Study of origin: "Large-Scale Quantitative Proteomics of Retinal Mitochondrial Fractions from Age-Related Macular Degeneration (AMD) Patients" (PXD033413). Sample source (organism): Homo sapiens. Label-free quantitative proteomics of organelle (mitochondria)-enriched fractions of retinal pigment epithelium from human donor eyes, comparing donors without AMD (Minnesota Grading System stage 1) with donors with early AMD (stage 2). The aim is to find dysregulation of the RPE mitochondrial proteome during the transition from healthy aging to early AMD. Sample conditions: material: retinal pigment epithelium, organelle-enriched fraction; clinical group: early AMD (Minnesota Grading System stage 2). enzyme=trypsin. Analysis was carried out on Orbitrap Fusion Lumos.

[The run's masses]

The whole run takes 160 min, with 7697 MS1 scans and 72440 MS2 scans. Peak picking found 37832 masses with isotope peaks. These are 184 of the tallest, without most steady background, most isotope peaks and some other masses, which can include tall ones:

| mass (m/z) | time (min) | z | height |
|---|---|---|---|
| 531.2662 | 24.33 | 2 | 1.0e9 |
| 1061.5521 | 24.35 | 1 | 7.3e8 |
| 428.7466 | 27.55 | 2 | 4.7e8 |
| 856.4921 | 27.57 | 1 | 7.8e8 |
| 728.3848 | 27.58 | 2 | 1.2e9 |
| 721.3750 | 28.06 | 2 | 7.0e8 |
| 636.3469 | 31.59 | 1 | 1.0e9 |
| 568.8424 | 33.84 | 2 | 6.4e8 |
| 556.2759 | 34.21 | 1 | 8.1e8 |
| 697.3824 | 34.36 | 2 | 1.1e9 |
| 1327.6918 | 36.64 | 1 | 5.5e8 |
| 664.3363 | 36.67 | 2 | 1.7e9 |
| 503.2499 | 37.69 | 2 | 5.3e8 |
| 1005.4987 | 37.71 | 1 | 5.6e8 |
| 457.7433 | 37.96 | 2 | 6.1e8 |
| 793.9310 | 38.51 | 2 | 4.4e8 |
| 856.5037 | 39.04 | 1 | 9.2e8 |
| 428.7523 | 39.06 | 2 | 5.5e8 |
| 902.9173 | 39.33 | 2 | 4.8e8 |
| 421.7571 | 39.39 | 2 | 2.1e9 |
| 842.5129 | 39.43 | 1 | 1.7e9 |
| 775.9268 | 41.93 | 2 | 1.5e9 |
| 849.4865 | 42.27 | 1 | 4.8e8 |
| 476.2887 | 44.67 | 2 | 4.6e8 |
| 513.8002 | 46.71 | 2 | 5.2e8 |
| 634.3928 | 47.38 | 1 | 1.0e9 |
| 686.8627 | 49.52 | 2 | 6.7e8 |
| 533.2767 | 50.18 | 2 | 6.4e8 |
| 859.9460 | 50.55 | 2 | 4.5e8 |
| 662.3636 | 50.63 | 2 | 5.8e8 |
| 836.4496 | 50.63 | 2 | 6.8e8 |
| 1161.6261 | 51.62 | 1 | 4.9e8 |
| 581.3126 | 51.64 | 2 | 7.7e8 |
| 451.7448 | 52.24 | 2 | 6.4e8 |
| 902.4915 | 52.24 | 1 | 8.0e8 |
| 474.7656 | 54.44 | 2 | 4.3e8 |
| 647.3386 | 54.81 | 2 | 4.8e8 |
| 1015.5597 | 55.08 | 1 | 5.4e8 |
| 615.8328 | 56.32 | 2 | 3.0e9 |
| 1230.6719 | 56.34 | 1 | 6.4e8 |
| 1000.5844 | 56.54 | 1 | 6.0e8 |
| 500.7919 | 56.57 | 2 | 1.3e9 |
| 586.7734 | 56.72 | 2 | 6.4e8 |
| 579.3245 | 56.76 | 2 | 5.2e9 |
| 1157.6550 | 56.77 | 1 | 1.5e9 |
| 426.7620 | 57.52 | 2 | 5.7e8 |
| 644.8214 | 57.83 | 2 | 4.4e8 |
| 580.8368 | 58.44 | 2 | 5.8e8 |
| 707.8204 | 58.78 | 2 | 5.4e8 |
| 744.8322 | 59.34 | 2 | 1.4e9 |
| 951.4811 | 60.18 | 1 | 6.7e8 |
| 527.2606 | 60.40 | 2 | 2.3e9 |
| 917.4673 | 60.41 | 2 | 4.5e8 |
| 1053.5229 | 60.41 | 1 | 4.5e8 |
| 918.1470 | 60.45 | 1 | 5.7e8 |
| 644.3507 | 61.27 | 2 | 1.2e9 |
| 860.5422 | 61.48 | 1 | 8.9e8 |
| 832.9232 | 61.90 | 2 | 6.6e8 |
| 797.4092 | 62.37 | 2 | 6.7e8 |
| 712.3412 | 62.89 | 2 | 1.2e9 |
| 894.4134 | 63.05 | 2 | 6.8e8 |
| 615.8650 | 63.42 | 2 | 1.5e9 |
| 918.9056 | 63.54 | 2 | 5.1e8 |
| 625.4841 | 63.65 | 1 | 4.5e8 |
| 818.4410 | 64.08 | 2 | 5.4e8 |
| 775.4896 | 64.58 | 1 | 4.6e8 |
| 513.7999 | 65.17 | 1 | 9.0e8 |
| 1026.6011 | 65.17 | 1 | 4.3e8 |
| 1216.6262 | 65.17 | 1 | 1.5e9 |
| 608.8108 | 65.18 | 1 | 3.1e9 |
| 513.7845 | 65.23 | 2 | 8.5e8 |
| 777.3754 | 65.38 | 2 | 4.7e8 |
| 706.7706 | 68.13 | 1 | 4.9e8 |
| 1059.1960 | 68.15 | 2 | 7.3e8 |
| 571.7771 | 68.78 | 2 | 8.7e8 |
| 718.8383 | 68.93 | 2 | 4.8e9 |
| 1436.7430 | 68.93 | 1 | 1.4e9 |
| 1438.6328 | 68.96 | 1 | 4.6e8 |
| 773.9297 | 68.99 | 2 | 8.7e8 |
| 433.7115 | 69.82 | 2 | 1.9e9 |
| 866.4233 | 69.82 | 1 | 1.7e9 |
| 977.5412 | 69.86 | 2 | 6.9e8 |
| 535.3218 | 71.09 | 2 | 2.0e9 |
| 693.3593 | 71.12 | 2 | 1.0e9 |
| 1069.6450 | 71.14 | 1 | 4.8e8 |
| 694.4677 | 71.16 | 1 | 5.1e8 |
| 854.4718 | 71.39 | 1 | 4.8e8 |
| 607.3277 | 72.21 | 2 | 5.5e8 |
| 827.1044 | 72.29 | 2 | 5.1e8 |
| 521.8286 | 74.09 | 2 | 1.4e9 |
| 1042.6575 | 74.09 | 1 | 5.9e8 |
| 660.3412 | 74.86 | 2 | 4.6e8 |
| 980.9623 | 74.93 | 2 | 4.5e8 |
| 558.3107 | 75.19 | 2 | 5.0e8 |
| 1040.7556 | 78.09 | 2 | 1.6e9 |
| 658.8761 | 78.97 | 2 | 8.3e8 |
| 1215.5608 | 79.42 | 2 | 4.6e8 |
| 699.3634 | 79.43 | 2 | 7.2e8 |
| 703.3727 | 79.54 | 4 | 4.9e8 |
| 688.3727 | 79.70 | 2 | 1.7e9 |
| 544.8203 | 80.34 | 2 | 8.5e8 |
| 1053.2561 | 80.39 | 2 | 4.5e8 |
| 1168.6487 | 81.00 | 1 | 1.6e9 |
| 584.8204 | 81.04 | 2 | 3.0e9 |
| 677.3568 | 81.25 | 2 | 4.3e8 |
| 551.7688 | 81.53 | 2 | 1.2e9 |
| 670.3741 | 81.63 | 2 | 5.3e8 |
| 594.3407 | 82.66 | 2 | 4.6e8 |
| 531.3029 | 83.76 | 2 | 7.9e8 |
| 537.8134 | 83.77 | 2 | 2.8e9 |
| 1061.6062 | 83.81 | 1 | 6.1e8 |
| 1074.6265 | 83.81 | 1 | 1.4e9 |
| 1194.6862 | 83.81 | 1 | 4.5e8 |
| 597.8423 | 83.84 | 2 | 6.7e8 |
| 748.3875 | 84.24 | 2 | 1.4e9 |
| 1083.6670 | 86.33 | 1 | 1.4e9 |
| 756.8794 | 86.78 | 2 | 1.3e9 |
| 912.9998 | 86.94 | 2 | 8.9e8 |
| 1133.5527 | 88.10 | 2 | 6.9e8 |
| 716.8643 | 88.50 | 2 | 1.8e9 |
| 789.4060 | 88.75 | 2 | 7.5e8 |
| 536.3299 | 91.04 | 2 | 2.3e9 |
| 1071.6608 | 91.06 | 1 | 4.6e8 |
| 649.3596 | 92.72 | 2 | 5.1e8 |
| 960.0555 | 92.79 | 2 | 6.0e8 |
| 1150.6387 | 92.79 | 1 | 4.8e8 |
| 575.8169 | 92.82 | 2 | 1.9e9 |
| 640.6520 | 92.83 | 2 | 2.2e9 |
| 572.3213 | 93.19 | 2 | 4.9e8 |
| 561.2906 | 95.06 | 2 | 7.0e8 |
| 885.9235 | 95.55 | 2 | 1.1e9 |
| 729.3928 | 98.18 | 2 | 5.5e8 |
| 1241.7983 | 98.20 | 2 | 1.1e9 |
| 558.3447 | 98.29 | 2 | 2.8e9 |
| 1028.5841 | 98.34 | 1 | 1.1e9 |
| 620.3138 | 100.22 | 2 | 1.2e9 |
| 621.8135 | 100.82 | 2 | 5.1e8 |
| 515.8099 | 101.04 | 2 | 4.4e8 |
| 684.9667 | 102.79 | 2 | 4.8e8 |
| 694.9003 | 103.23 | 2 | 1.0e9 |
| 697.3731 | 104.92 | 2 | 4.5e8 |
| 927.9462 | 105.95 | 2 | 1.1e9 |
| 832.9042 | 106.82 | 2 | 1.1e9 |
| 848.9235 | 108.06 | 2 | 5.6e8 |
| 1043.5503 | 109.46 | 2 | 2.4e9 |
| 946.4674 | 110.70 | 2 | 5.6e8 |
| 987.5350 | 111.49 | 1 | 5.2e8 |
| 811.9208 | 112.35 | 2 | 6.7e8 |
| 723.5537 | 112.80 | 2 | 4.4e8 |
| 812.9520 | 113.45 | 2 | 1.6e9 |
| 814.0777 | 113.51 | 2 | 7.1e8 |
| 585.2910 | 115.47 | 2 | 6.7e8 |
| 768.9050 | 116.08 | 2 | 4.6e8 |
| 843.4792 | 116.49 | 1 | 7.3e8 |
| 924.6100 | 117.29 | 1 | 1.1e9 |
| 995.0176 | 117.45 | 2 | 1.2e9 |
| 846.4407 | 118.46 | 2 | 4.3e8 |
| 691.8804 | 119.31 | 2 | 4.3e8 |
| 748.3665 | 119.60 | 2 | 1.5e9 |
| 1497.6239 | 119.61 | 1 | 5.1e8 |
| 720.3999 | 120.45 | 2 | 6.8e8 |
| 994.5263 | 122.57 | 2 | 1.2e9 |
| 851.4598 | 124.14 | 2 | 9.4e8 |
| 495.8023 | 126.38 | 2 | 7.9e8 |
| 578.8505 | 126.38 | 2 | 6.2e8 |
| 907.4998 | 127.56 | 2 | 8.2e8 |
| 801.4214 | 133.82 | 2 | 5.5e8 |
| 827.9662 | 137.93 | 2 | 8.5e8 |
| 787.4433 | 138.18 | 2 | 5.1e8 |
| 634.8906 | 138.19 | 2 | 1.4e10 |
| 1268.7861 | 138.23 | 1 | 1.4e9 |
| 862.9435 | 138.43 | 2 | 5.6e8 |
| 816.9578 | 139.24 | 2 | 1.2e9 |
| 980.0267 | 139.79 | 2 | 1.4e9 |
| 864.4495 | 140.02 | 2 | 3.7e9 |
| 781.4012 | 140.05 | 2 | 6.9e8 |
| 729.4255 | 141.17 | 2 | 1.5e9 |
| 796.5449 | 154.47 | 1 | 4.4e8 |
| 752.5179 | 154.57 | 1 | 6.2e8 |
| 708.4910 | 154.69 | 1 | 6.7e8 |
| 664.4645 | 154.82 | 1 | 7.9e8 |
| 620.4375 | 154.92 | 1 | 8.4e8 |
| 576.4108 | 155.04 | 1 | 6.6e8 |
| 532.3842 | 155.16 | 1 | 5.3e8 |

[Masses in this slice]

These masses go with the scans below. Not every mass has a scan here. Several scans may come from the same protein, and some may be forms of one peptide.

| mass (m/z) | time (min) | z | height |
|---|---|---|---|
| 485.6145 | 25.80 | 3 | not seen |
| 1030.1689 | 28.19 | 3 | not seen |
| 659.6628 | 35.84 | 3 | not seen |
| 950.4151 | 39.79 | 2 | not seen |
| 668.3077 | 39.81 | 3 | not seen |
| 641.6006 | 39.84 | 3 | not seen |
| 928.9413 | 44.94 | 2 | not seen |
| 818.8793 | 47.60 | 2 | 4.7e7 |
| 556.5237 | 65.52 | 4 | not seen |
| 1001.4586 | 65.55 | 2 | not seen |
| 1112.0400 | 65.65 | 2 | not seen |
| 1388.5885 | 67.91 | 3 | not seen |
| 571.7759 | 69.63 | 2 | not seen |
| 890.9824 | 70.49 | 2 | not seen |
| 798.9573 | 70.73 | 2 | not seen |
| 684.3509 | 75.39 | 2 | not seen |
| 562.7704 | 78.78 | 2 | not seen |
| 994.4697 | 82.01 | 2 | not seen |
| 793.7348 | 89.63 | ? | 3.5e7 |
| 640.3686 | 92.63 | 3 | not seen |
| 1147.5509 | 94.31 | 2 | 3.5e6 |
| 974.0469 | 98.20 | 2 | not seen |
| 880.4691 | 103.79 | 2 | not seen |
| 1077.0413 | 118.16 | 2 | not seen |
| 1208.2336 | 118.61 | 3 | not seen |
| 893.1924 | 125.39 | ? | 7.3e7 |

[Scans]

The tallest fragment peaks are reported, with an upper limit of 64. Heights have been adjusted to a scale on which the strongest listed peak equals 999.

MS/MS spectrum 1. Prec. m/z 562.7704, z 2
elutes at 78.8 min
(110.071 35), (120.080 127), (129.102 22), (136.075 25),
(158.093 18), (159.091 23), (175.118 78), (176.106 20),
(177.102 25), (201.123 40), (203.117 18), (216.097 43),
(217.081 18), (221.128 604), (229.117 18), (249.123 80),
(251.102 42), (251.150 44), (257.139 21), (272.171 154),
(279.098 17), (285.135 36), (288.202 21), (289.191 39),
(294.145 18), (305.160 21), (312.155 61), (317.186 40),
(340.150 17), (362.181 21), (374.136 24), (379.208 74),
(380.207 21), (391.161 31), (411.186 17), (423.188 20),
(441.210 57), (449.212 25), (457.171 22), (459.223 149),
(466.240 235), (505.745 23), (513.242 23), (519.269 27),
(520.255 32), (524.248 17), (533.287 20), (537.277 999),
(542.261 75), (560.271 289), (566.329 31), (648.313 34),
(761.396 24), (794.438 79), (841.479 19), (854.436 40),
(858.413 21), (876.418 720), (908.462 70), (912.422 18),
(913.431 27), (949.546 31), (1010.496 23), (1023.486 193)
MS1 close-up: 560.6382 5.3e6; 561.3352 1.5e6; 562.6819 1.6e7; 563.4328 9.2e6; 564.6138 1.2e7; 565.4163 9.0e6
Fragment annotation:
537.28	y5
876.42	y8
221.13	a2
466.24	y4
1023.49	y9
120.08	imm F
249.12	b2
175.12	y1
379.21	y3
216.10	internal ASG
520.26	y5-NH3
519.27	y5-H2O
449.21	y4-NH3
374.14	internal FD(-18.01)E
761.40	y7-H2O
457.17	b4-H2O
362.18	y3-NH3
858.41	y8-H2O
305.16	y2-NH3
158.09	y1-NH3
340.15	internal D(-18.01)EI
411.19	internal D(-18.01)EIA
Leading candidate: TFD(-18.01)EIASGFR (75%); alternatively TFDE(-18.01)IASGFR (15%)
The doubt is over which residue is modified.
Protein: Solute carrier family 2, facilitated glucose transporter member 1 (SLC2A1, P11166)

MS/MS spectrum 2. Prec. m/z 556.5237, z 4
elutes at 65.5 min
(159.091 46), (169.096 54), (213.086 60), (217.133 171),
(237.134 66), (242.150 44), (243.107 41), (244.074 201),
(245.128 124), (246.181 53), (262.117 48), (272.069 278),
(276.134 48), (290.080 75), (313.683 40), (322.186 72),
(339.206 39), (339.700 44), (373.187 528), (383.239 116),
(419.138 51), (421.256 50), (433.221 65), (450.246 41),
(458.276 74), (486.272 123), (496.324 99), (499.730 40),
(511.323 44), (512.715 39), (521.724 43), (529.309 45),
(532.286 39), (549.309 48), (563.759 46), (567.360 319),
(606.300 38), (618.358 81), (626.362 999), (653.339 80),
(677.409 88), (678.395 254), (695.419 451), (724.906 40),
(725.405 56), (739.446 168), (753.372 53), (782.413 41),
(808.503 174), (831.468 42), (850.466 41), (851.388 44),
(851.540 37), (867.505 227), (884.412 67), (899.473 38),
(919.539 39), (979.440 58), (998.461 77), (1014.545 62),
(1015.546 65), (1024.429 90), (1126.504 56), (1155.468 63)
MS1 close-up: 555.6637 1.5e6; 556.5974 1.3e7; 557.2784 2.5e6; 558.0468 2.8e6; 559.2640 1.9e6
Fragment annotation:
695.42	y6
567.36	y5
272.07	b2-H2O
678.40	y6-NH3
808.50	y7
383.24	y3
496.32	y4
1024.43	b9-H2O
290.08	b2
322.19	internal ALH
1155.47	b10-H2O
725.41	y13++ 13C
246.18	y2
419.14	b3-H2O
421.26	internal ALHV
339.70	y6-NH3++
521.72	b9++
450.25	internal QALH
724.91	y13++
919.54	y8-NH3
512.72	b9-H2O++
Leading candidate: EC(+57.02)FSNHPLGMNQLQALHVK (99%)
Protein: LETM1 domain-containing protein 1 (LETMD1, Q6P1Q0)

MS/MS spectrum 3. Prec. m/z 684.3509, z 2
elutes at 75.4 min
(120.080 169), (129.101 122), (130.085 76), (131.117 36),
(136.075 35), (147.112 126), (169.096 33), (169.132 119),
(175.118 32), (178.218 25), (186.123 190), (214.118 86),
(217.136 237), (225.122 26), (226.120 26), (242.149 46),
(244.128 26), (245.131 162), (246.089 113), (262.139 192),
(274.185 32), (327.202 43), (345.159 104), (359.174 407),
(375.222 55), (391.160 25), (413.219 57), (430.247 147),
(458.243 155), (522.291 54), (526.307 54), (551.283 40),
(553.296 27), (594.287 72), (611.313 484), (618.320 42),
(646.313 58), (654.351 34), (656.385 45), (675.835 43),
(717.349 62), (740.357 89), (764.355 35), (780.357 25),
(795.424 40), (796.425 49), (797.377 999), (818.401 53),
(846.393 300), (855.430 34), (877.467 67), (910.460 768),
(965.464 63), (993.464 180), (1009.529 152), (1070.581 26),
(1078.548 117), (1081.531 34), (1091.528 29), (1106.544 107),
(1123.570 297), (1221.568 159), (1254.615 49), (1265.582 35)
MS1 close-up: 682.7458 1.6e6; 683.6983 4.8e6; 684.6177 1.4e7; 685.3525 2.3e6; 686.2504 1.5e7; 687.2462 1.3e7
Fragment annotation:
797.38	y7
910.46	y8
611.31	y5
359.17	b3
1123.57	y10
217.14	a2
186.12	internal NV-CO
245.13	b2
458.24	b4
1009.53	y9
430.25	a4
246.09	internal MN
1106.54	y10-NH3
345.16	internal MNV
740.36	y6
214.12	internal NV
594.29	y5-NH3
1254.62	y11
327.20	internal NVI
675.84	precursor-NH3++
175.12	y1
780.36	y7-NH3
Leading candidate: IMNVIGEPID(-18.01)ER (80%); alternatively IMNVIGEPIDE(-18.01)R (5%)
The doubt is over which residue is modified.
Protein: ATP synthase F(1) complex subunit beta, mitochondrial (ATP5F1B, P06576)

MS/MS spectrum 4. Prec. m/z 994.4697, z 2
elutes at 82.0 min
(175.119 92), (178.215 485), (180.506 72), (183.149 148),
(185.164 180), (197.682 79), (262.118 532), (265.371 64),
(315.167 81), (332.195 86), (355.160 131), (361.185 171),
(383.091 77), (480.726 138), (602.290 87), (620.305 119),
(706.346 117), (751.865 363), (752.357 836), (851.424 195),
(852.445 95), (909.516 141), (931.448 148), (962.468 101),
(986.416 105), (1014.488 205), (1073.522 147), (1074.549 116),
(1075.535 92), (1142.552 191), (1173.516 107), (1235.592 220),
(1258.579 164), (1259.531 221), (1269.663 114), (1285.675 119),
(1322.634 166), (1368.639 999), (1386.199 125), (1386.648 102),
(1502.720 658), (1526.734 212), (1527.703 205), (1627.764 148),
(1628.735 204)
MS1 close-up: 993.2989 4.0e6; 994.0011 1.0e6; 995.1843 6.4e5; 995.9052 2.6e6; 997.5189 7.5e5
Fragment annotation:
1368.64	y11
752.36	y6
262.12	b2
1014.49	y8
851.42	y7
1142.55	y9
361.19	b3
1627.76	y14
355.16	internal PEQ
620.31	b6
175.12	y1
602.29	b6-H2O
315.17	internal NVT
Leading candidate: FNVTGTPEQYVPYS(+27.99)TTR (50%); alternatively FNVTGTPEQYVPYST(+27.99)TR (20%); alternatively FNVTGTPEQYVPYSTT(+27.99)R (20%)
The doubt is over which residue is modified.
Protein: NADH dehydrogenase [ubiquinone] 1 alpha subcomplex subunit 12 (NDUFA12, Q9UI09)

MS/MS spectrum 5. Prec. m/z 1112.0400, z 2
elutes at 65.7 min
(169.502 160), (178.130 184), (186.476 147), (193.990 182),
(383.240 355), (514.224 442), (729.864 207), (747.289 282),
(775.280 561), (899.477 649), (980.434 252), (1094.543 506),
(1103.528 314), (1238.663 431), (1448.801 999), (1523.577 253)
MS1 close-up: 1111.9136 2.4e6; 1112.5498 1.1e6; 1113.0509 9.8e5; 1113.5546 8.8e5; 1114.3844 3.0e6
Fragment annotation:
1448.80	y13
775.28	b6
1238.66	y11
383.24	y3
1103.53	precursor-NH3++
747.29	a6
980.43	b17-H2O++
Leading candidate: EC(+57.02)FSNHPLGMNQLQALHVK (60%)
Protein: LETM1 domain-containing protein 1 (LETMD1, Q6P1Q0), if the peptide is right

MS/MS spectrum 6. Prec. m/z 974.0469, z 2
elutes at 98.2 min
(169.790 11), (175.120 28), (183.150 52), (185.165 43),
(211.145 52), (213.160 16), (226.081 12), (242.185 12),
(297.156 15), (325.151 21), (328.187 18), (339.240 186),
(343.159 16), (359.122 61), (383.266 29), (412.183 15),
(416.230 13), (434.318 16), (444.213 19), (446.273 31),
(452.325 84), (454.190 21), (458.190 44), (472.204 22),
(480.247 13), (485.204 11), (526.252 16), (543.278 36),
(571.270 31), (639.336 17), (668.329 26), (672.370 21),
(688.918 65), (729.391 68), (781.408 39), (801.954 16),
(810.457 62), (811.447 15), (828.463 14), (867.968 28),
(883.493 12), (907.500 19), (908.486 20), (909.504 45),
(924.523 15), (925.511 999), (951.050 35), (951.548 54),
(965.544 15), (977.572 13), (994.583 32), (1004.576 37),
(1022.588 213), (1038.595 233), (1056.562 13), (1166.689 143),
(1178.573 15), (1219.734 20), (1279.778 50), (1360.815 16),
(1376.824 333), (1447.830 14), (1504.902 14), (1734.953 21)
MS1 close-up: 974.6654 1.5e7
Fragment annotation:
925.51	y9
1376.82	y13
1038.60	y10
1022.59	b10
339.24	internal PIK
1166.69	y11
452.33	internal PIKI
729.39	y7
688.92	y13++
810.46	y16++
359.12	internal DS(+27.99)GA
183.15	internal PI-CO
211.15	internal PI
1279.78	y12
909.50	b9
185.17	a2
781.41	b8
1004.58	b10-H2O
543.28	a6
446.27	y4
571.27	b6
867.97	y17++
175.12	y1
668.33	b7
1734.95	y17
672.37	y6
908.49	y9-NH3
907.50	y9-H2O
328.19	b3
801.95	b16++
213.16	b2
965.54	precursor-NH3++
924.52	y18++
1504.90	y15
828.46	y8
480.25	internal PVGPE
242.19	internal IK
Leading candidate: VLDS(+27.99)GAPIKIPVGPETLGR (90%)
Protein: ATP synthase F(1) complex subunit beta, mitochondrial (ATP5F1B, P06576)

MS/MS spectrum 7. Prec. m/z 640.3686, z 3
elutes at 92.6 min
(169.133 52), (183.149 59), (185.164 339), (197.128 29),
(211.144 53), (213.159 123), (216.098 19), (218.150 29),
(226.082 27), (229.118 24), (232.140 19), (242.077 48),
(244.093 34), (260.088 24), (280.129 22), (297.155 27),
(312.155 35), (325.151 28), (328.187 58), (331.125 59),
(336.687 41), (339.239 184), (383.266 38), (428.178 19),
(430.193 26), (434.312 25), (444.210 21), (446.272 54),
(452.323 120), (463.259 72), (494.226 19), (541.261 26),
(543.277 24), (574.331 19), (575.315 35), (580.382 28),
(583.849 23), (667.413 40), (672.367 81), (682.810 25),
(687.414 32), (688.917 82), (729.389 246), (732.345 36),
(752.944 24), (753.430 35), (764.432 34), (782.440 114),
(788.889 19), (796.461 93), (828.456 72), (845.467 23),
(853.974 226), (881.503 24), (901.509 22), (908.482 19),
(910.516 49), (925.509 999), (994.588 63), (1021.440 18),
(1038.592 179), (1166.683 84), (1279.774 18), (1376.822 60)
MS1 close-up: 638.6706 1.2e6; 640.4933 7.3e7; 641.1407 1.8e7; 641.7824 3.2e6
Compared with scan 6, this peptide measures about 28.00 Da lighter. Recurring here: scan 6's y7, y8, y9, y10, y11, y12, y13 and y13++. Shifted by that mass, divided by the ion's charge: scan 6's b6 to 543.28, b9 to 881.50, b10 to 994.59, y16++ to 796.46, y17++ to 853.97.
Fragment annotation:
925.51	y9
185.16	a2
729.39	y7
853.97	y17++
339.24	internal PIK
1038.59	y10
213.16	b2
452.32	internal PIKI
796.46	y16++
1166.68	y11
688.92	y13++
672.37	y6
828.46	y8
463.26	y9++
994.59	b10
1376.82	y13
183.15	internal PI-CO
331.13	internal DSGA
328.19	b3
446.27	y4
211.14	internal PI
169.13	internal PV-CO
910.52	y18++
242.08	internal DSG-H2O
336.69	y6++
575.32	y5
197.13	internal PV
752.94	y15++
229.12	internal LD
543.28	b6
881.50	b9
260.09	internal DSG
583.85	y11++
845.47	y17-NH3++
901.51	y18-H2O++
216.10	internal SGA
232.14	y2
908.48	y9-NH3
1279.77	y12
Leading candidate: VLDSGAPIKIPVGPETLGR (99%)
Protein: ATP synthase F(1) complex subunit beta, mitochondrial (ATP5F1B, P06576)

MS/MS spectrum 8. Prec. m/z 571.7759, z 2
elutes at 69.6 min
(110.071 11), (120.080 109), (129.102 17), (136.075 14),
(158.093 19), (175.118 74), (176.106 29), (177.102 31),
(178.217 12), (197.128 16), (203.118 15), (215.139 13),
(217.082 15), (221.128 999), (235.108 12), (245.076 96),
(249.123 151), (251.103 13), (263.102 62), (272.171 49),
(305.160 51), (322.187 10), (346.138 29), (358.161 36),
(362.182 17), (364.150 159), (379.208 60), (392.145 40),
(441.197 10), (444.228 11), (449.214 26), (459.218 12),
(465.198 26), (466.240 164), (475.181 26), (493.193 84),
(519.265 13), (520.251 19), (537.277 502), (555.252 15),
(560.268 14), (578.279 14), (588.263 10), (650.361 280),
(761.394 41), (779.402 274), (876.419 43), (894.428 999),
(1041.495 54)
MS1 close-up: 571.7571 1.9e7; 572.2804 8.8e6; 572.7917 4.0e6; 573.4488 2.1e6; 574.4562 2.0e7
Fragment annotation:
221.13	a2
894.43	y8
537.28	y5
650.36	y6
779.40	y7
466.24	y4
364.15	b3
249.12	b2
120.08	imm F
245.08	internal DE
493.19	b4
175.12	y1
263.10	internal FD
379.21	y3
1041.50	y9
305.16	y2-NH3
876.42	y8-H2O
761.39	y7-H2O
392.15	internal FDE
358.16	internal DEI
346.14	b3-H2O
475.18	b4-H2O
449.21	y4-NH3
465.20	a4
520.25	y5-NH3
158.09	y1-NH3
362.18	y3-NH3
217.08	internal DE-CO
519.27	y5-H2O
235.11	internal FD-CO
588.26	b5-H2O
322.19	y2
Leading candidate: TFDEIASGFR (99%)
Protein: Solute carrier family 2, facilitated glucose transporter member 1 (SLC2A1, P11166)

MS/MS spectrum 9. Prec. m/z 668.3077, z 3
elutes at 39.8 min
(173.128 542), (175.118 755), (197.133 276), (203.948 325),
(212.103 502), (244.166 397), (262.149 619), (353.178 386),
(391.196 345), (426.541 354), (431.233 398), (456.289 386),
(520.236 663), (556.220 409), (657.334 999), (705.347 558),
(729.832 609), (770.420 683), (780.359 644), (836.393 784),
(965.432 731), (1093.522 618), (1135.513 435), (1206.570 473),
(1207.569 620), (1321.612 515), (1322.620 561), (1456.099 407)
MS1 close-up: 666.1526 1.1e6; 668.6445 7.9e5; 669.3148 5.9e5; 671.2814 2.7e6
Fragment annotation:
836.39	y6
175.12	y1
965.43	y7
520.24	y4
780.36	y12++
1207.57	y9 13C
262.15	y2
729.83	y11++
1322.62	y10 13C
705.35	y5
1321.61	y10
212.10	b3-H2O
1206.57	y9
353.18	y5++
391.20	y3
Leading candidate: GTADVTHDLQEMK(+57.02)EESR (90%)
Protein: Solute carrier family 2, facilitated glucose transporter member 1 (SLC2A1, P11166)

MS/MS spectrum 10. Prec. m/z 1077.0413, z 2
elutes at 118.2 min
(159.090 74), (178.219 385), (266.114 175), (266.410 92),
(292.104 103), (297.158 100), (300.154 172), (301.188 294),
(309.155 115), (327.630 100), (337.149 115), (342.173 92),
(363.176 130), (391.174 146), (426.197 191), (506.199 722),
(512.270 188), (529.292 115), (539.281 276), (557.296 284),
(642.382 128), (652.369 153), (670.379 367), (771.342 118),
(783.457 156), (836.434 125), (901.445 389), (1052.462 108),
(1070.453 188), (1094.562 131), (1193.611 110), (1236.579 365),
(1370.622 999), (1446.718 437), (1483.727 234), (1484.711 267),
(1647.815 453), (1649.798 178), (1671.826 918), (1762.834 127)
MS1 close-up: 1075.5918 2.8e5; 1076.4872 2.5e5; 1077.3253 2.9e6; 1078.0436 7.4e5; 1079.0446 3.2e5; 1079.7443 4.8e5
Fragment annotation:
1370.62	y13
901.45	y9
670.38	b7
301.19	y3
557.30	b6
539.28	b6-H2O
1483.73	y14
426.20	b5-H2O
300.15	internal LGE
783.46	b8
652.37	b7-H2O
642.38	a7
297.16	b4-H2O
Leading candidate: SGLGELILPENEPGSS(+27.99)IMPGK (20%); alternatively SGLGELILPENEPGS(+27.99)SIMPGK (20%)
The doubt is over which residue is modified.
Protein: Fumarate hydratase, mitochondrial (FH, P07954), if the peptide is right

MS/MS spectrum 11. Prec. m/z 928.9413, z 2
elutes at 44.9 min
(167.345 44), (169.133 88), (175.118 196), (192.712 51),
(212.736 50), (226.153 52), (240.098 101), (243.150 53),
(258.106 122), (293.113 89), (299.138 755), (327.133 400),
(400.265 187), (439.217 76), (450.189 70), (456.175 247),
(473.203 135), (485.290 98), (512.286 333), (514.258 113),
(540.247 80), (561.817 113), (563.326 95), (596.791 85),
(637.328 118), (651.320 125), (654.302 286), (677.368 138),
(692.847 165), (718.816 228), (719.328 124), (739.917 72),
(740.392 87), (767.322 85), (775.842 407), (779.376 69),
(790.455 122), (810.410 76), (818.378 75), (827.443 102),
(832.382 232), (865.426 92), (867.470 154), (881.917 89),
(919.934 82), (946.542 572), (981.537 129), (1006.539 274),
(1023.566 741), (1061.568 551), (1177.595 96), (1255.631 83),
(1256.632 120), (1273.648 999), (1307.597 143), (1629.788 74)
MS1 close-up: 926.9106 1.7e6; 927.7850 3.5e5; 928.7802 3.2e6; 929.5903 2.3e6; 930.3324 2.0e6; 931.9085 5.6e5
Fragment annotation:
1273.65	y11
299.14	a2
946.54	y8
1061.57	y9
327.13	b2
456.18	b3
175.12	y1
400.27	y3
692.85	y12-NH3++
677.37	y5
790.46	y6
258.11	internal EQ
1256.63	y11-NH3
637.33	y11++
240.10	internal EQ-H2O
563.33	y4
293.11	internal YE
1255.63	y11-H2O
919.93	precursor-H2O++
226.15	internal PK
Leading candidate: YYEQPDN(+0.98)GVLNYPKR (90%)
Protein: Sodium/potassium-transporting ATPase subunit beta-2 (ATP1B2, P14415)

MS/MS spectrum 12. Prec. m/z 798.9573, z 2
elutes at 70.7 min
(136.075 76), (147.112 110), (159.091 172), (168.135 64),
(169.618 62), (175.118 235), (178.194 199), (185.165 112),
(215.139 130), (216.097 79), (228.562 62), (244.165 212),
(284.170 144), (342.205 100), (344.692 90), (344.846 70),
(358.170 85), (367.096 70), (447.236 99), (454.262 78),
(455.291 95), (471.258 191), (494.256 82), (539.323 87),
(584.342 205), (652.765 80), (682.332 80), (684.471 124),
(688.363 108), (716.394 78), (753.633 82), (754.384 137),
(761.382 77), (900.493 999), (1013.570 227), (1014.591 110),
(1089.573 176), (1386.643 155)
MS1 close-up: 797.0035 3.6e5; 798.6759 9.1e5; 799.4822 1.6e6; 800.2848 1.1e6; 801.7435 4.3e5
Fragment annotation:
900.49	y8
1013.57	y9
244.17	a3
584.34	b6
471.26	b5
284.17	y2
215.14	b2
147.11	y1
447.24	y3
358.17	internal TGQA
454.26	internal PGSVI
136.08	imm Y
Leading candidate: LTGQALIPGSVIYHK (99%)
Protein: Methionyl-tRNA formyltransferase, mitochondrial (MTFMT, Q96DP5)

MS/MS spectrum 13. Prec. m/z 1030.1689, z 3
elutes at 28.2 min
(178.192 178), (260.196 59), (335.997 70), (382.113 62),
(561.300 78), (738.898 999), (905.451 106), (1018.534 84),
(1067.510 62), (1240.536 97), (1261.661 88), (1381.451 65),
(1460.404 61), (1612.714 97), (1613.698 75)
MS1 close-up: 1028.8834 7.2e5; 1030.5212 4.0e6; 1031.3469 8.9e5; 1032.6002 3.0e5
Fragment annotation:
738.90	b13++
1612.71	y13
1018.53	b18-H2O++
1067.51	b9
Leading candidate: TWLAHIESELAKPIVYDSC(+57.02)NSEEIQR (35%)
Protein: Nesprin-1 (SYNE1, Q8NF91), if the peptide is right

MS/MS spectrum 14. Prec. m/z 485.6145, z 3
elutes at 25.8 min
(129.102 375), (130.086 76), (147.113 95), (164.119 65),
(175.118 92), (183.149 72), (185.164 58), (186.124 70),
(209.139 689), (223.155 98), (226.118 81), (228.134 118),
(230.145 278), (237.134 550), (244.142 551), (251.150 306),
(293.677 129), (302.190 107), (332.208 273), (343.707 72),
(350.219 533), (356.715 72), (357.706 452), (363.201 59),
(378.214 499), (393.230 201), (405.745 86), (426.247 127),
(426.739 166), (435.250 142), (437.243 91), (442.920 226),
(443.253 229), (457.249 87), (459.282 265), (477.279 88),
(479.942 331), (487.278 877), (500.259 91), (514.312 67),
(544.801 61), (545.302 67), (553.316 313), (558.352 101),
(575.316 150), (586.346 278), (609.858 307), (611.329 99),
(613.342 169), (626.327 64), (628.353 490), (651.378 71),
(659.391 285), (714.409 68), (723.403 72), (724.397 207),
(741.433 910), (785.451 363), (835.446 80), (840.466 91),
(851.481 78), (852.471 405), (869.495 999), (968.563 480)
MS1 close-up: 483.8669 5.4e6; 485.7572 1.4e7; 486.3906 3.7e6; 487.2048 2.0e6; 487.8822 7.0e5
Fragment annotation:
869.50	y7
741.43	y6
487.28	b4
209.14	a2
244.14	b4++
237.13	b2
350.22	b3
628.35	y5
968.56	y8
357.71	b6++
852.47	y7-NH3
129.10	y1-H2O
479.94	precursor-NH3+++
553.32	y9++
609.86	y10++
251.15	internal LH
659.39	y11++
586.35	b5
332.21	b3-H2O
459.28	a4
426.74	y7-NH3++
435.25	y7++
293.68	b5++
228.13	internal VQ
558.35	a5
611.33	y5-NH3
223.16	internal LH-CO
147.11	y1
130.09	y1-NH3
714.41	b6
545.30	y9-NH3++ 13C
514.31	y4
544.80	y9-NH3++
Leading candidate: HVLHVQLNRPNK (99%)
Protein: Delta(3,5)-Delta(2,4)-dienoyl-CoA isomerase, mitochondrial (ECH1, Q13011)

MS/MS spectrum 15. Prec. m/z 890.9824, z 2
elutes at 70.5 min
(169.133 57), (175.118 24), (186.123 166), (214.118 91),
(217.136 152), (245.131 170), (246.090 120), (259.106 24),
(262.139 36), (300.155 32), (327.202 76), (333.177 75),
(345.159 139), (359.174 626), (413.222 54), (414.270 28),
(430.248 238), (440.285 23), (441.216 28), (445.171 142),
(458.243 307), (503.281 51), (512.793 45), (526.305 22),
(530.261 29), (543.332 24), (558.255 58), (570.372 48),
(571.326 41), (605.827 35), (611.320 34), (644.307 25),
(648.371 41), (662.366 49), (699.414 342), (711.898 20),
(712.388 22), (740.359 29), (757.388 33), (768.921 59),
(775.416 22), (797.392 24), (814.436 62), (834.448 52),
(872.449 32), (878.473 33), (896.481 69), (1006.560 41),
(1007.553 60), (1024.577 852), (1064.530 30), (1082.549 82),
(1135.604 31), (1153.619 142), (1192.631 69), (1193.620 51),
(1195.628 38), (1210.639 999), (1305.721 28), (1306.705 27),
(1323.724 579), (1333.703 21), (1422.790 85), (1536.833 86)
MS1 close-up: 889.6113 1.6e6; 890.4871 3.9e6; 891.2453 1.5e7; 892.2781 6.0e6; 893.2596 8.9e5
Fragment annotation:
1210.64	y11
1024.58	y9
359.17	b3
1323.72	y12
699.41	y6
458.24	b4
430.25	a4
245.13	b2
186.12	internal NV-CO
217.14	a2
1153.62	y10
345.16	internal MNV
246.09	internal MN
214.12	internal NV
1536.83	y14
1422.79	y13
1082.55	b10
327.20	internal NVI
1192.63	y11-H2O
814.44	y7
1007.55	y9-NH3
768.92	y14++
834.45	y15++
1193.62	y11-NH3
662.37	y12++
570.37	y5
512.79	y9++
1006.56	y9-H2O
571.33	b5
605.83	y11++
611.32	b6-NH3
757.39	b7
300.16	internal IGE
1135.60	y10-H2O
740.36	b7-NH3
414.27	y4
1305.72	y12-H2O
441.22	b4-NH3
1306.71	y12-NH3
543.33	a5
711.90	y13++
Leading candidate: IMNVIGEPIDERGPIK (99%)
Protein: ATP synthase F(1) complex subunit beta, mitochondrial (ATP5F1B, P06576)

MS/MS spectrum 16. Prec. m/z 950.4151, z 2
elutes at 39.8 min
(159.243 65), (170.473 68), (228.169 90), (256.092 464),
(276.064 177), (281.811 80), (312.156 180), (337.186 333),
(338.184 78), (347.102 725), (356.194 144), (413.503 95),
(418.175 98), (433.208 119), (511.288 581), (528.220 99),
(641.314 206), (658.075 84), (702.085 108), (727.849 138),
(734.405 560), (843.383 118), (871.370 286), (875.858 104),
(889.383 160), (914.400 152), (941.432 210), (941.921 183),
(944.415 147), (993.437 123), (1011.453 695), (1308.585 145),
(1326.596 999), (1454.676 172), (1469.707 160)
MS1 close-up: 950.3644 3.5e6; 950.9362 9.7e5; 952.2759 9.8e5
Fragment annotation:
1326.60	b14
1011.45	y10
871.37	b9-H2O
941.92	precursor-NH3++
889.38	b9
914.40	y9
1308.59	b14-H2O
356.19	y3
993.44	y10-H2O
875.86	b18-H2O++
338.18	y3-H2O
Leading candidate: EPGDQGPAHPPGADMSHSL (60%)
Protein: Small ribosomal subunit protein uS2m (MRPS2, Q9Y399), if the peptide is right

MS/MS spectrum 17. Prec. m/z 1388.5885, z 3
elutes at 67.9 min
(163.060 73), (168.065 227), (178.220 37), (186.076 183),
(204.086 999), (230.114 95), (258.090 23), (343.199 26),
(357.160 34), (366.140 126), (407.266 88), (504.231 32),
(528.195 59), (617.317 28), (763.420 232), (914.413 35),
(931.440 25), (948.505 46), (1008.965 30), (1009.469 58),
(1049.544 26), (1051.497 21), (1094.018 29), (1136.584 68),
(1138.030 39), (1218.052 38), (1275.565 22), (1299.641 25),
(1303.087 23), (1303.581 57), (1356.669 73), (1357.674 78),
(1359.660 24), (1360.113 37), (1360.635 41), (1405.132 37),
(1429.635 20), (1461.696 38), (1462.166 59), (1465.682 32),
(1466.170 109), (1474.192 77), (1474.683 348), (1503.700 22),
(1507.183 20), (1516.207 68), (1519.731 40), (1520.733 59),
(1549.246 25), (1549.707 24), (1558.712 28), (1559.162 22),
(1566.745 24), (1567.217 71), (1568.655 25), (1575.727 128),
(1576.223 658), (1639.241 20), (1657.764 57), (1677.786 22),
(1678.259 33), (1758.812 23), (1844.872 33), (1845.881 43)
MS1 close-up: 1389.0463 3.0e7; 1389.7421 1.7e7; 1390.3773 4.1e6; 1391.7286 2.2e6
Fragment annotation:
204.09	HexNAc
763.42	y6
168.07	HexNAc-2H2O
186.08	HexNAc-H2O
1575.73	Y1++
366.14	HexHexNAc
230.11	b2
407.27	y3
1357.67	y12 13C
1474.19	Y0++
1356.67	y12
1136.58	y10
1520.73	y13 13C
528.20	Hex2HexNAc
1009.47	y18++ 13C
1303.58	y24++ 13C
948.51	y8
1845.88	y16 13C
1519.73	y13
914.41	b9-NH3
357.16	internal PC(+57.02)V
1844.87	y16
504.23	internal PC(+57.02)VF
1008.97	y18++
1094.02	y20++
617.32	internal PC(+57.02)VFI
1049.54	y9
343.20	b3
1299.64	y11
931.44	b9
1303.09	y24++
258.09	internal PC(+57.02)
Leading candidate: TQLGN(+1216.42)C(+57.02)SGIGDSTHYGYSTGQPC(+57.02)VFIK (90%)
Protein: Sodium/potassium-transporting ATPase subunit beta-2 (ATP1B2, P14415)

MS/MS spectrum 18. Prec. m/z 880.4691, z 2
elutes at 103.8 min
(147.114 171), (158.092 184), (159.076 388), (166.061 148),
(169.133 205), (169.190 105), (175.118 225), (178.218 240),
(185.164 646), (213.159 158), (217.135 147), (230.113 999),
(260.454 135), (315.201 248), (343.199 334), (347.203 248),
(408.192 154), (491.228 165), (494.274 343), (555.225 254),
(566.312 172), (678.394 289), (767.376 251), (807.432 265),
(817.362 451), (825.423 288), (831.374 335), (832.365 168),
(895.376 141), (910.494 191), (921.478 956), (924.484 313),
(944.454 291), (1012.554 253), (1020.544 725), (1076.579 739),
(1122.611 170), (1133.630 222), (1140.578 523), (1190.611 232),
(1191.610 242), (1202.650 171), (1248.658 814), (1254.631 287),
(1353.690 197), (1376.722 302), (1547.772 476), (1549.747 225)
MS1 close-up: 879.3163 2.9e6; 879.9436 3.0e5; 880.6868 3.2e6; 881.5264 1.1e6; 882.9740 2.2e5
Fragment annotation:
921.48	y8
1248.66	y11
1020.54	y9
185.16	a2
1547.77	y14
494.27	y4
1376.72	y12
678.39	y6
807.43	y7
347.20	y3
175.12	y1
1133.63	y10
158.09	y1-NH3
213.16	b2
Leading candidate: VIGNQS(+27.99)LVNELAFTAR (90%)
Protein: Delta(3,5)-Delta(2,4)-dienoyl-CoA isomerase, mitochondrial (ECH1, Q13011)

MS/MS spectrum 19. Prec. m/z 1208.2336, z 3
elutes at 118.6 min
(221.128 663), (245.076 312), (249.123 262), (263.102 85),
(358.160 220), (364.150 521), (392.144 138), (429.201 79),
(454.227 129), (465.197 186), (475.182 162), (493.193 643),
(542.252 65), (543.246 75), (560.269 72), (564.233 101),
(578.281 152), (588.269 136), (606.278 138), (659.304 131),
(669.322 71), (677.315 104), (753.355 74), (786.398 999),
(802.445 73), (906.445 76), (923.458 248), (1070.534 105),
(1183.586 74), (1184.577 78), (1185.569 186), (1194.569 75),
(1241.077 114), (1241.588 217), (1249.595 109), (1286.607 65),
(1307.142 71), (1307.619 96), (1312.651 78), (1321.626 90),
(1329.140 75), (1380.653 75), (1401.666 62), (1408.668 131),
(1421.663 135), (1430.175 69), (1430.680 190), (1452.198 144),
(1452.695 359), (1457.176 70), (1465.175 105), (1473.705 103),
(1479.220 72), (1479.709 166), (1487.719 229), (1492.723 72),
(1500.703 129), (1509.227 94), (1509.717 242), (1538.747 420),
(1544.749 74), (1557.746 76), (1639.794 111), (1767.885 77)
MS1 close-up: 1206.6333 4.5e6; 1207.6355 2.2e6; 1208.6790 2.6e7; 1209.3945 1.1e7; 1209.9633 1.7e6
Fragment annotation:
786.40	y8
221.13	a2
493.19	b4
364.15	b3
1538.75	y14
245.08	internal DE
249.12	b2
923.46	y9
1509.72	y29++ 13C
358.16	internal DEI
1241.59	y24-NH3++ 13C
1430.68	y27++ 13C
1185.57	y23++
465.20	a4
475.18	b4-H2O
578.28	a5
392.14	internal FDE
606.28	b5
588.27	b5-H2O
1421.66	y27-NH3++
659.30	b6-H2O
454.23	internal PLGAD
1500.70	y29-NH3++
1241.08	y24-NH3++
1639.79	y15
1249.60	y24++
1070.53	y10
1465.18	y28-NH3++
677.32	b6
1473.71	y28++
1509.23	y29++
263.10	internal FD
429.20	internal DEIA
1312.65	y12
1767.89	y16
753.36	internal PEELFH
1430.18	y27++
1401.67	y26++
Leading candidate: TFDEIASGFR(+0.98)QGGASQSDKTPEELFHPLGADSQV (40%)
Protein: Solute carrier family 2, facilitated glucose transporter member 1 (SLC2A1, P11166), if the peptide is right

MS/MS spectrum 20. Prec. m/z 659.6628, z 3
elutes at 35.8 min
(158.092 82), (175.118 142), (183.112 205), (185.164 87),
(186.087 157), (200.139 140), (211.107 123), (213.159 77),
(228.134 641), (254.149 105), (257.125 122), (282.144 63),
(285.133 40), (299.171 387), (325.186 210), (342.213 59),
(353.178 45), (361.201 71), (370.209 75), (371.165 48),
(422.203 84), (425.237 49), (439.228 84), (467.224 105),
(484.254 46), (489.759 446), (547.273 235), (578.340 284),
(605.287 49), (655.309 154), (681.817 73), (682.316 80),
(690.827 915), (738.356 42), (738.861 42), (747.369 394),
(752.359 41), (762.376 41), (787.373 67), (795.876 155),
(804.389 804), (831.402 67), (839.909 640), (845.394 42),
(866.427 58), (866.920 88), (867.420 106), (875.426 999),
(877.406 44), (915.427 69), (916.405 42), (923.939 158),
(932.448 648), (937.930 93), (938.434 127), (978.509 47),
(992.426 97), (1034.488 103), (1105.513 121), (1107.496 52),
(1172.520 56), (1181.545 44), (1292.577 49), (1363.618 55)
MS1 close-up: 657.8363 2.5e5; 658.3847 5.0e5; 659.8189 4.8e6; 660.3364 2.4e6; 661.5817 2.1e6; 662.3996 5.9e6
Fragment annotation:
875.43	y16++
690.83	y12++
804.39	y14++
932.45	y17++
228.13	b2
839.91	y15++
489.76	y8++
747.37	y13++
299.17	b3
578.34	y5
547.27	y9++
923.94	y17-NH3++
186.09	internal NA
795.88	y14-NH3++
655.31	y11++
175.12	y1
200.14	a2
211.11	b2-NH3
257.13	internal NAA
867.42	b9-NH3
467.22	b5-NH3
866.92	y16-NH3++
158.09	y1-NH3
682.32	y12-NH3++
370.21	b4
681.82	y12-H2O++
831.40	y15-NH3++
282.14	b3-NH3
342.21	a4
866.43	b9-H2O
1363.62	y12-NH3
425.24	y7++
1292.58	y11-NH3
371.17	internal NAAN
978.51	y8
484.25	b5
353.18	b4-NH3
738.86	y13-NH3++
Leading candidate: INAANIATDDERDKFAGR (99%)
Protein: Sodium/potassium-transporting ATPase subunit beta-2 (ATP1B2, P14415)

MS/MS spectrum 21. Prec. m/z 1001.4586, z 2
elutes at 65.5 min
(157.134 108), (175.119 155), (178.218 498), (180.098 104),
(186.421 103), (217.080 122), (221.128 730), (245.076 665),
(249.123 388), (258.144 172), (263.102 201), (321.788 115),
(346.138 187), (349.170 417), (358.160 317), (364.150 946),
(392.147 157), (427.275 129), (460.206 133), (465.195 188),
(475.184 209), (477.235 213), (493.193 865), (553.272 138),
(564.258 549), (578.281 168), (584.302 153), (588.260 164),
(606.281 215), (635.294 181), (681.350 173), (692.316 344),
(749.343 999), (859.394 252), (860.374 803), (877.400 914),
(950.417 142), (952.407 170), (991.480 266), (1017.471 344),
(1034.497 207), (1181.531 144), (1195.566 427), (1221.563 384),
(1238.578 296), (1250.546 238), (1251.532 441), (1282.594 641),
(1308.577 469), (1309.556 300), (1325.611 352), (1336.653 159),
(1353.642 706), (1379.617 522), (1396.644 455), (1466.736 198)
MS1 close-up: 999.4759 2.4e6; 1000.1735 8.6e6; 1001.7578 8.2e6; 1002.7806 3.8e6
Relative to scan 8, this peptide measures about 859.37 Da heavier. Recurring here: that scan's b2, b3 and b4. Shifted by that mass: that scan's y1 to 1034.50 (y10 here), y2 to 1181.53 (y11 here), y3 to 1238.58 (y12 here), y4 to 1325.61 (y13 here), y5 to 1396.64 (y14 here).
Fragment annotation:
749.34	y8
364.15	b3
877.40	y9
493.19	b4
860.37	y9-NH3
221.13	a2
245.08	internal DE
564.26	y5
1379.62	y14-NH3
1308.58	y13-NH3
1396.64	y14
349.17	y3
249.12	b2
1221.56	y12-NH3
1325.61	y13
692.32	y7
1017.47	y10-NH3
358.16	internal DEI
1238.58	y12
859.39	y9-H2O
606.28	b5
477.24	y4
475.18	b4-H2O
1034.50	y10
263.10	internal FD
465.20	a4
346.14	b3-H2O
635.29	y6
578.28	a5
588.26	b5-H2O
392.15	internal FDE
1181.53	y11
950.42	b9-H2O
460.21	y4-NH3
217.08	internal DE-CO
Leading candidate: TFDEIASGFR(+0.98)QGGASQSDK (90%)
Protein: Solute carrier family 2, facilitated glucose transporter member 1 (SLC2A1, P11166)

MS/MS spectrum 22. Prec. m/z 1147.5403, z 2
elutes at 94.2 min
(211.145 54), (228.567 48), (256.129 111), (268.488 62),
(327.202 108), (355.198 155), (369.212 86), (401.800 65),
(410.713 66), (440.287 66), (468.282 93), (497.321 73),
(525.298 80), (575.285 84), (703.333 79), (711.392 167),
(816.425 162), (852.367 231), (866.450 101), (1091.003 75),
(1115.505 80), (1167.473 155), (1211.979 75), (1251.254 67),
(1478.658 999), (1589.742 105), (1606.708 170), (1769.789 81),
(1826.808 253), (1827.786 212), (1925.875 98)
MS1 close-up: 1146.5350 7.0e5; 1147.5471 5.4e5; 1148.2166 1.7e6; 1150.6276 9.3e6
Fragment annotation:
1478.66	y13
1826.81	y16
852.37	y7
1606.71	y14
816.43	b8
1167.47	y10
355.20	internal PSAV
256.13	internal PSA
1925.88	y17
468.28	b5
369.21	b4
575.29	internal PSAVGY
1769.79	y15
525.30	b6
1091.00	y20++
440.29	a5
211.15	b2
Leading candidate: IPSAVGYQPTLAT(+27.99)DMGTMQER (35%)
Protein: ATP synthase F(1) complex subunit beta, mitochondrial (ATP5F1B, P06576), if the peptide is right

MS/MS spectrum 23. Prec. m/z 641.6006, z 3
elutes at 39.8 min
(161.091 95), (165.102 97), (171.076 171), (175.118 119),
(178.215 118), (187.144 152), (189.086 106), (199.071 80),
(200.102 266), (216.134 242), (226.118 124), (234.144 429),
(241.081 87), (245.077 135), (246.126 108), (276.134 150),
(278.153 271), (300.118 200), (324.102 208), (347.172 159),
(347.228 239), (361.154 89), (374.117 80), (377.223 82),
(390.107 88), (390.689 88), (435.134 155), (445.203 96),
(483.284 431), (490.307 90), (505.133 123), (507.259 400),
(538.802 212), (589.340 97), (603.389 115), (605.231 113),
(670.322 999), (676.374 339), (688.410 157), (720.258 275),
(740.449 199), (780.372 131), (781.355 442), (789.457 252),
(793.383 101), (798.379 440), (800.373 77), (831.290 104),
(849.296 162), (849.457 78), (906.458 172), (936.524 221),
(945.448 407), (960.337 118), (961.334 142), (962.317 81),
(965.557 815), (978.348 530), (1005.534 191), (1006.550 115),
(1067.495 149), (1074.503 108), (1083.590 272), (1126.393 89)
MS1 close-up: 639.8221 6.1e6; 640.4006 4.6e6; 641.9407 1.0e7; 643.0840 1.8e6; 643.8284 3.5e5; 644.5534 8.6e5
Fragment annotation:
670.32	y5
978.35	b8
781.36	y6-NH3
798.38	y6
234.14	y2
945.45	y7
507.26	y4
720.26	b6
216.13	b2
347.23	y3
324.10	internal YC(+57.02)
849.30	b7
276.13	internal FQ
961.33	b8-H2O 13C
245.08	internal DE
780.37	y6-H2O
505.13	internal NDC(+57.02)D
960.34	b8-H2O
605.23	b5
831.29	b7-H2O
445.20	b4
361.15	internal C(+57.02)LS
390.11	internal NDC(+57.02)
390.69	y6-H2O++
374.12	internal DEE
Leading candidate: SKNDC(+57.02)DEEFQYC(+57.02)LSK (99%)
Protein: Group XIIA secretory phospholipase A2 (PLA2G12A, Q9BZM1)

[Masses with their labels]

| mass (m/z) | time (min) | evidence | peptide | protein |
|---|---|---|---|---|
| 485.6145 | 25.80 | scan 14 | HVLHVQLNRPNK | ECH1 |
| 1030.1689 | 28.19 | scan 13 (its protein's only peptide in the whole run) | TWLAHIESELAKPIVYDSC(+57.02)NSEEIQR (only a guess) | SYNE1, if the peptide is right (rests on one peptide) |
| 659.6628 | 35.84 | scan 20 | INAANIATDDERDKFAGR | ATP1B2 |
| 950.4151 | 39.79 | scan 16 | EPGDQGPAHPPGADMSHSL (uncertain) | MRPS2, if the peptide is right |
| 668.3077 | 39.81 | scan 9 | GTADVTHDLQEMK(+57.02)EESR | SLC2A1 |
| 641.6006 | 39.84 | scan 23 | SKNDC(+57.02)DEEFQYC(+57.02)LSK | PLA2G12A |
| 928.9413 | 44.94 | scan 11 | YYEQPDN(+0.98)GVLNYPKR | ATP1B2 |
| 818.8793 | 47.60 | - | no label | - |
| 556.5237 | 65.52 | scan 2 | EC(+57.02)FSNHPLGMNQLQALHVK | LETMD1 |
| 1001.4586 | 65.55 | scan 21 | TFDEIASGFR(+0.98)QGGASQSDK | SLC2A1 |
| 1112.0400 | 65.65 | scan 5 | EC(+57.02)FSNHPLGMNQLQALHVK (uncertain) | LETMD1, if the peptide is right |
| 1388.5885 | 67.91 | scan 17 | TQLGN(+1216.42)C(+57.02)SGIGDSTHYGYSTGQPC(+57.02)VFIK | ATP1B2 |
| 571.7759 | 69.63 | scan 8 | TFDEIASGFR | SLC2A1 |
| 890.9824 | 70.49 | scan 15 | IMNVIGEPIDERGPIK | ATP5F1B |
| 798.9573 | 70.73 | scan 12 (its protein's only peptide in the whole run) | LTGQALIPGSVIYHK | MTFMT (rests on one peptide) |
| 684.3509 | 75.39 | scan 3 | IMNVIGEPID(-18.01)ER (site uncertain) | ATP5F1B |
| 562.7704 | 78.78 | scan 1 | TFD(-18.01)EIASGFR (site uncertain) | SLC2A1 |
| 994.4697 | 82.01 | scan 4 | FNVTGTPEQYVPYS(+27.99)TTR (site uncertain) | NDUFA12 |
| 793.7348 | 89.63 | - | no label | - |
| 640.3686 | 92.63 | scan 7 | VLDSGAPIKIPVGPETLGR | ATP5F1B |
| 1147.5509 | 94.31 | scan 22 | IPSAVGYQPTLAT(+27.99)DMGTMQER (only a guess) | ATP5F1B, if the peptide is right |
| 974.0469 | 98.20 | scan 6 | VLDS(+27.99)GAPIKIPVGPETLGR | ATP5F1B |
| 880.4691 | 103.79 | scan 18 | VIGNQS(+27.99)LVNELAFTAR | ECH1 |
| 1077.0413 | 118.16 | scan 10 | SGLGELILPENEPGSS(+27.99)IMPGK (only a guess) | FH, if the peptide is right |
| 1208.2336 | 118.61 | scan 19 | TFDEIASGFR(+0.98)QGGASQSDKTPEELFHPLGADSQV (only a guess) | SLC2A1, if the peptide is right |
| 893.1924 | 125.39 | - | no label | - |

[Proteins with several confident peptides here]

- Scans 1, 8, 9 and 21: 3 peptides of Solute carrier family 2, facilitated glucose transporter member 1 (SLC2A1, P11166). These scans cover residues 233-249 and 459-477 of its 492 residues. Scan 19 may belong here too.
- Scans 3, 6, 7 and 15: 3 peptides of ATP synthase F(1) complex subunit beta, mitochondrial (ATP5F1B, P06576). These scans cover residues 125-159 of its 529 residues. Scan 22 may belong here too.
- Scans 11, 17 and 20: 3 peptides of Sodium/potassium-transporting ATPase subunit beta-2 (ATP1B2, P14415). These scans cover residues 134-148, 155-181 and 263-280 of its 290 residues.
- Scans 14 and 18: 2 peptides of Delta(3,5)-Delta(2,4)-dienoyl-CoA isomerase, mitochondrial (ECH1, Q13011). These scans cover residues 66-77 and 215-230 of its 328 residues.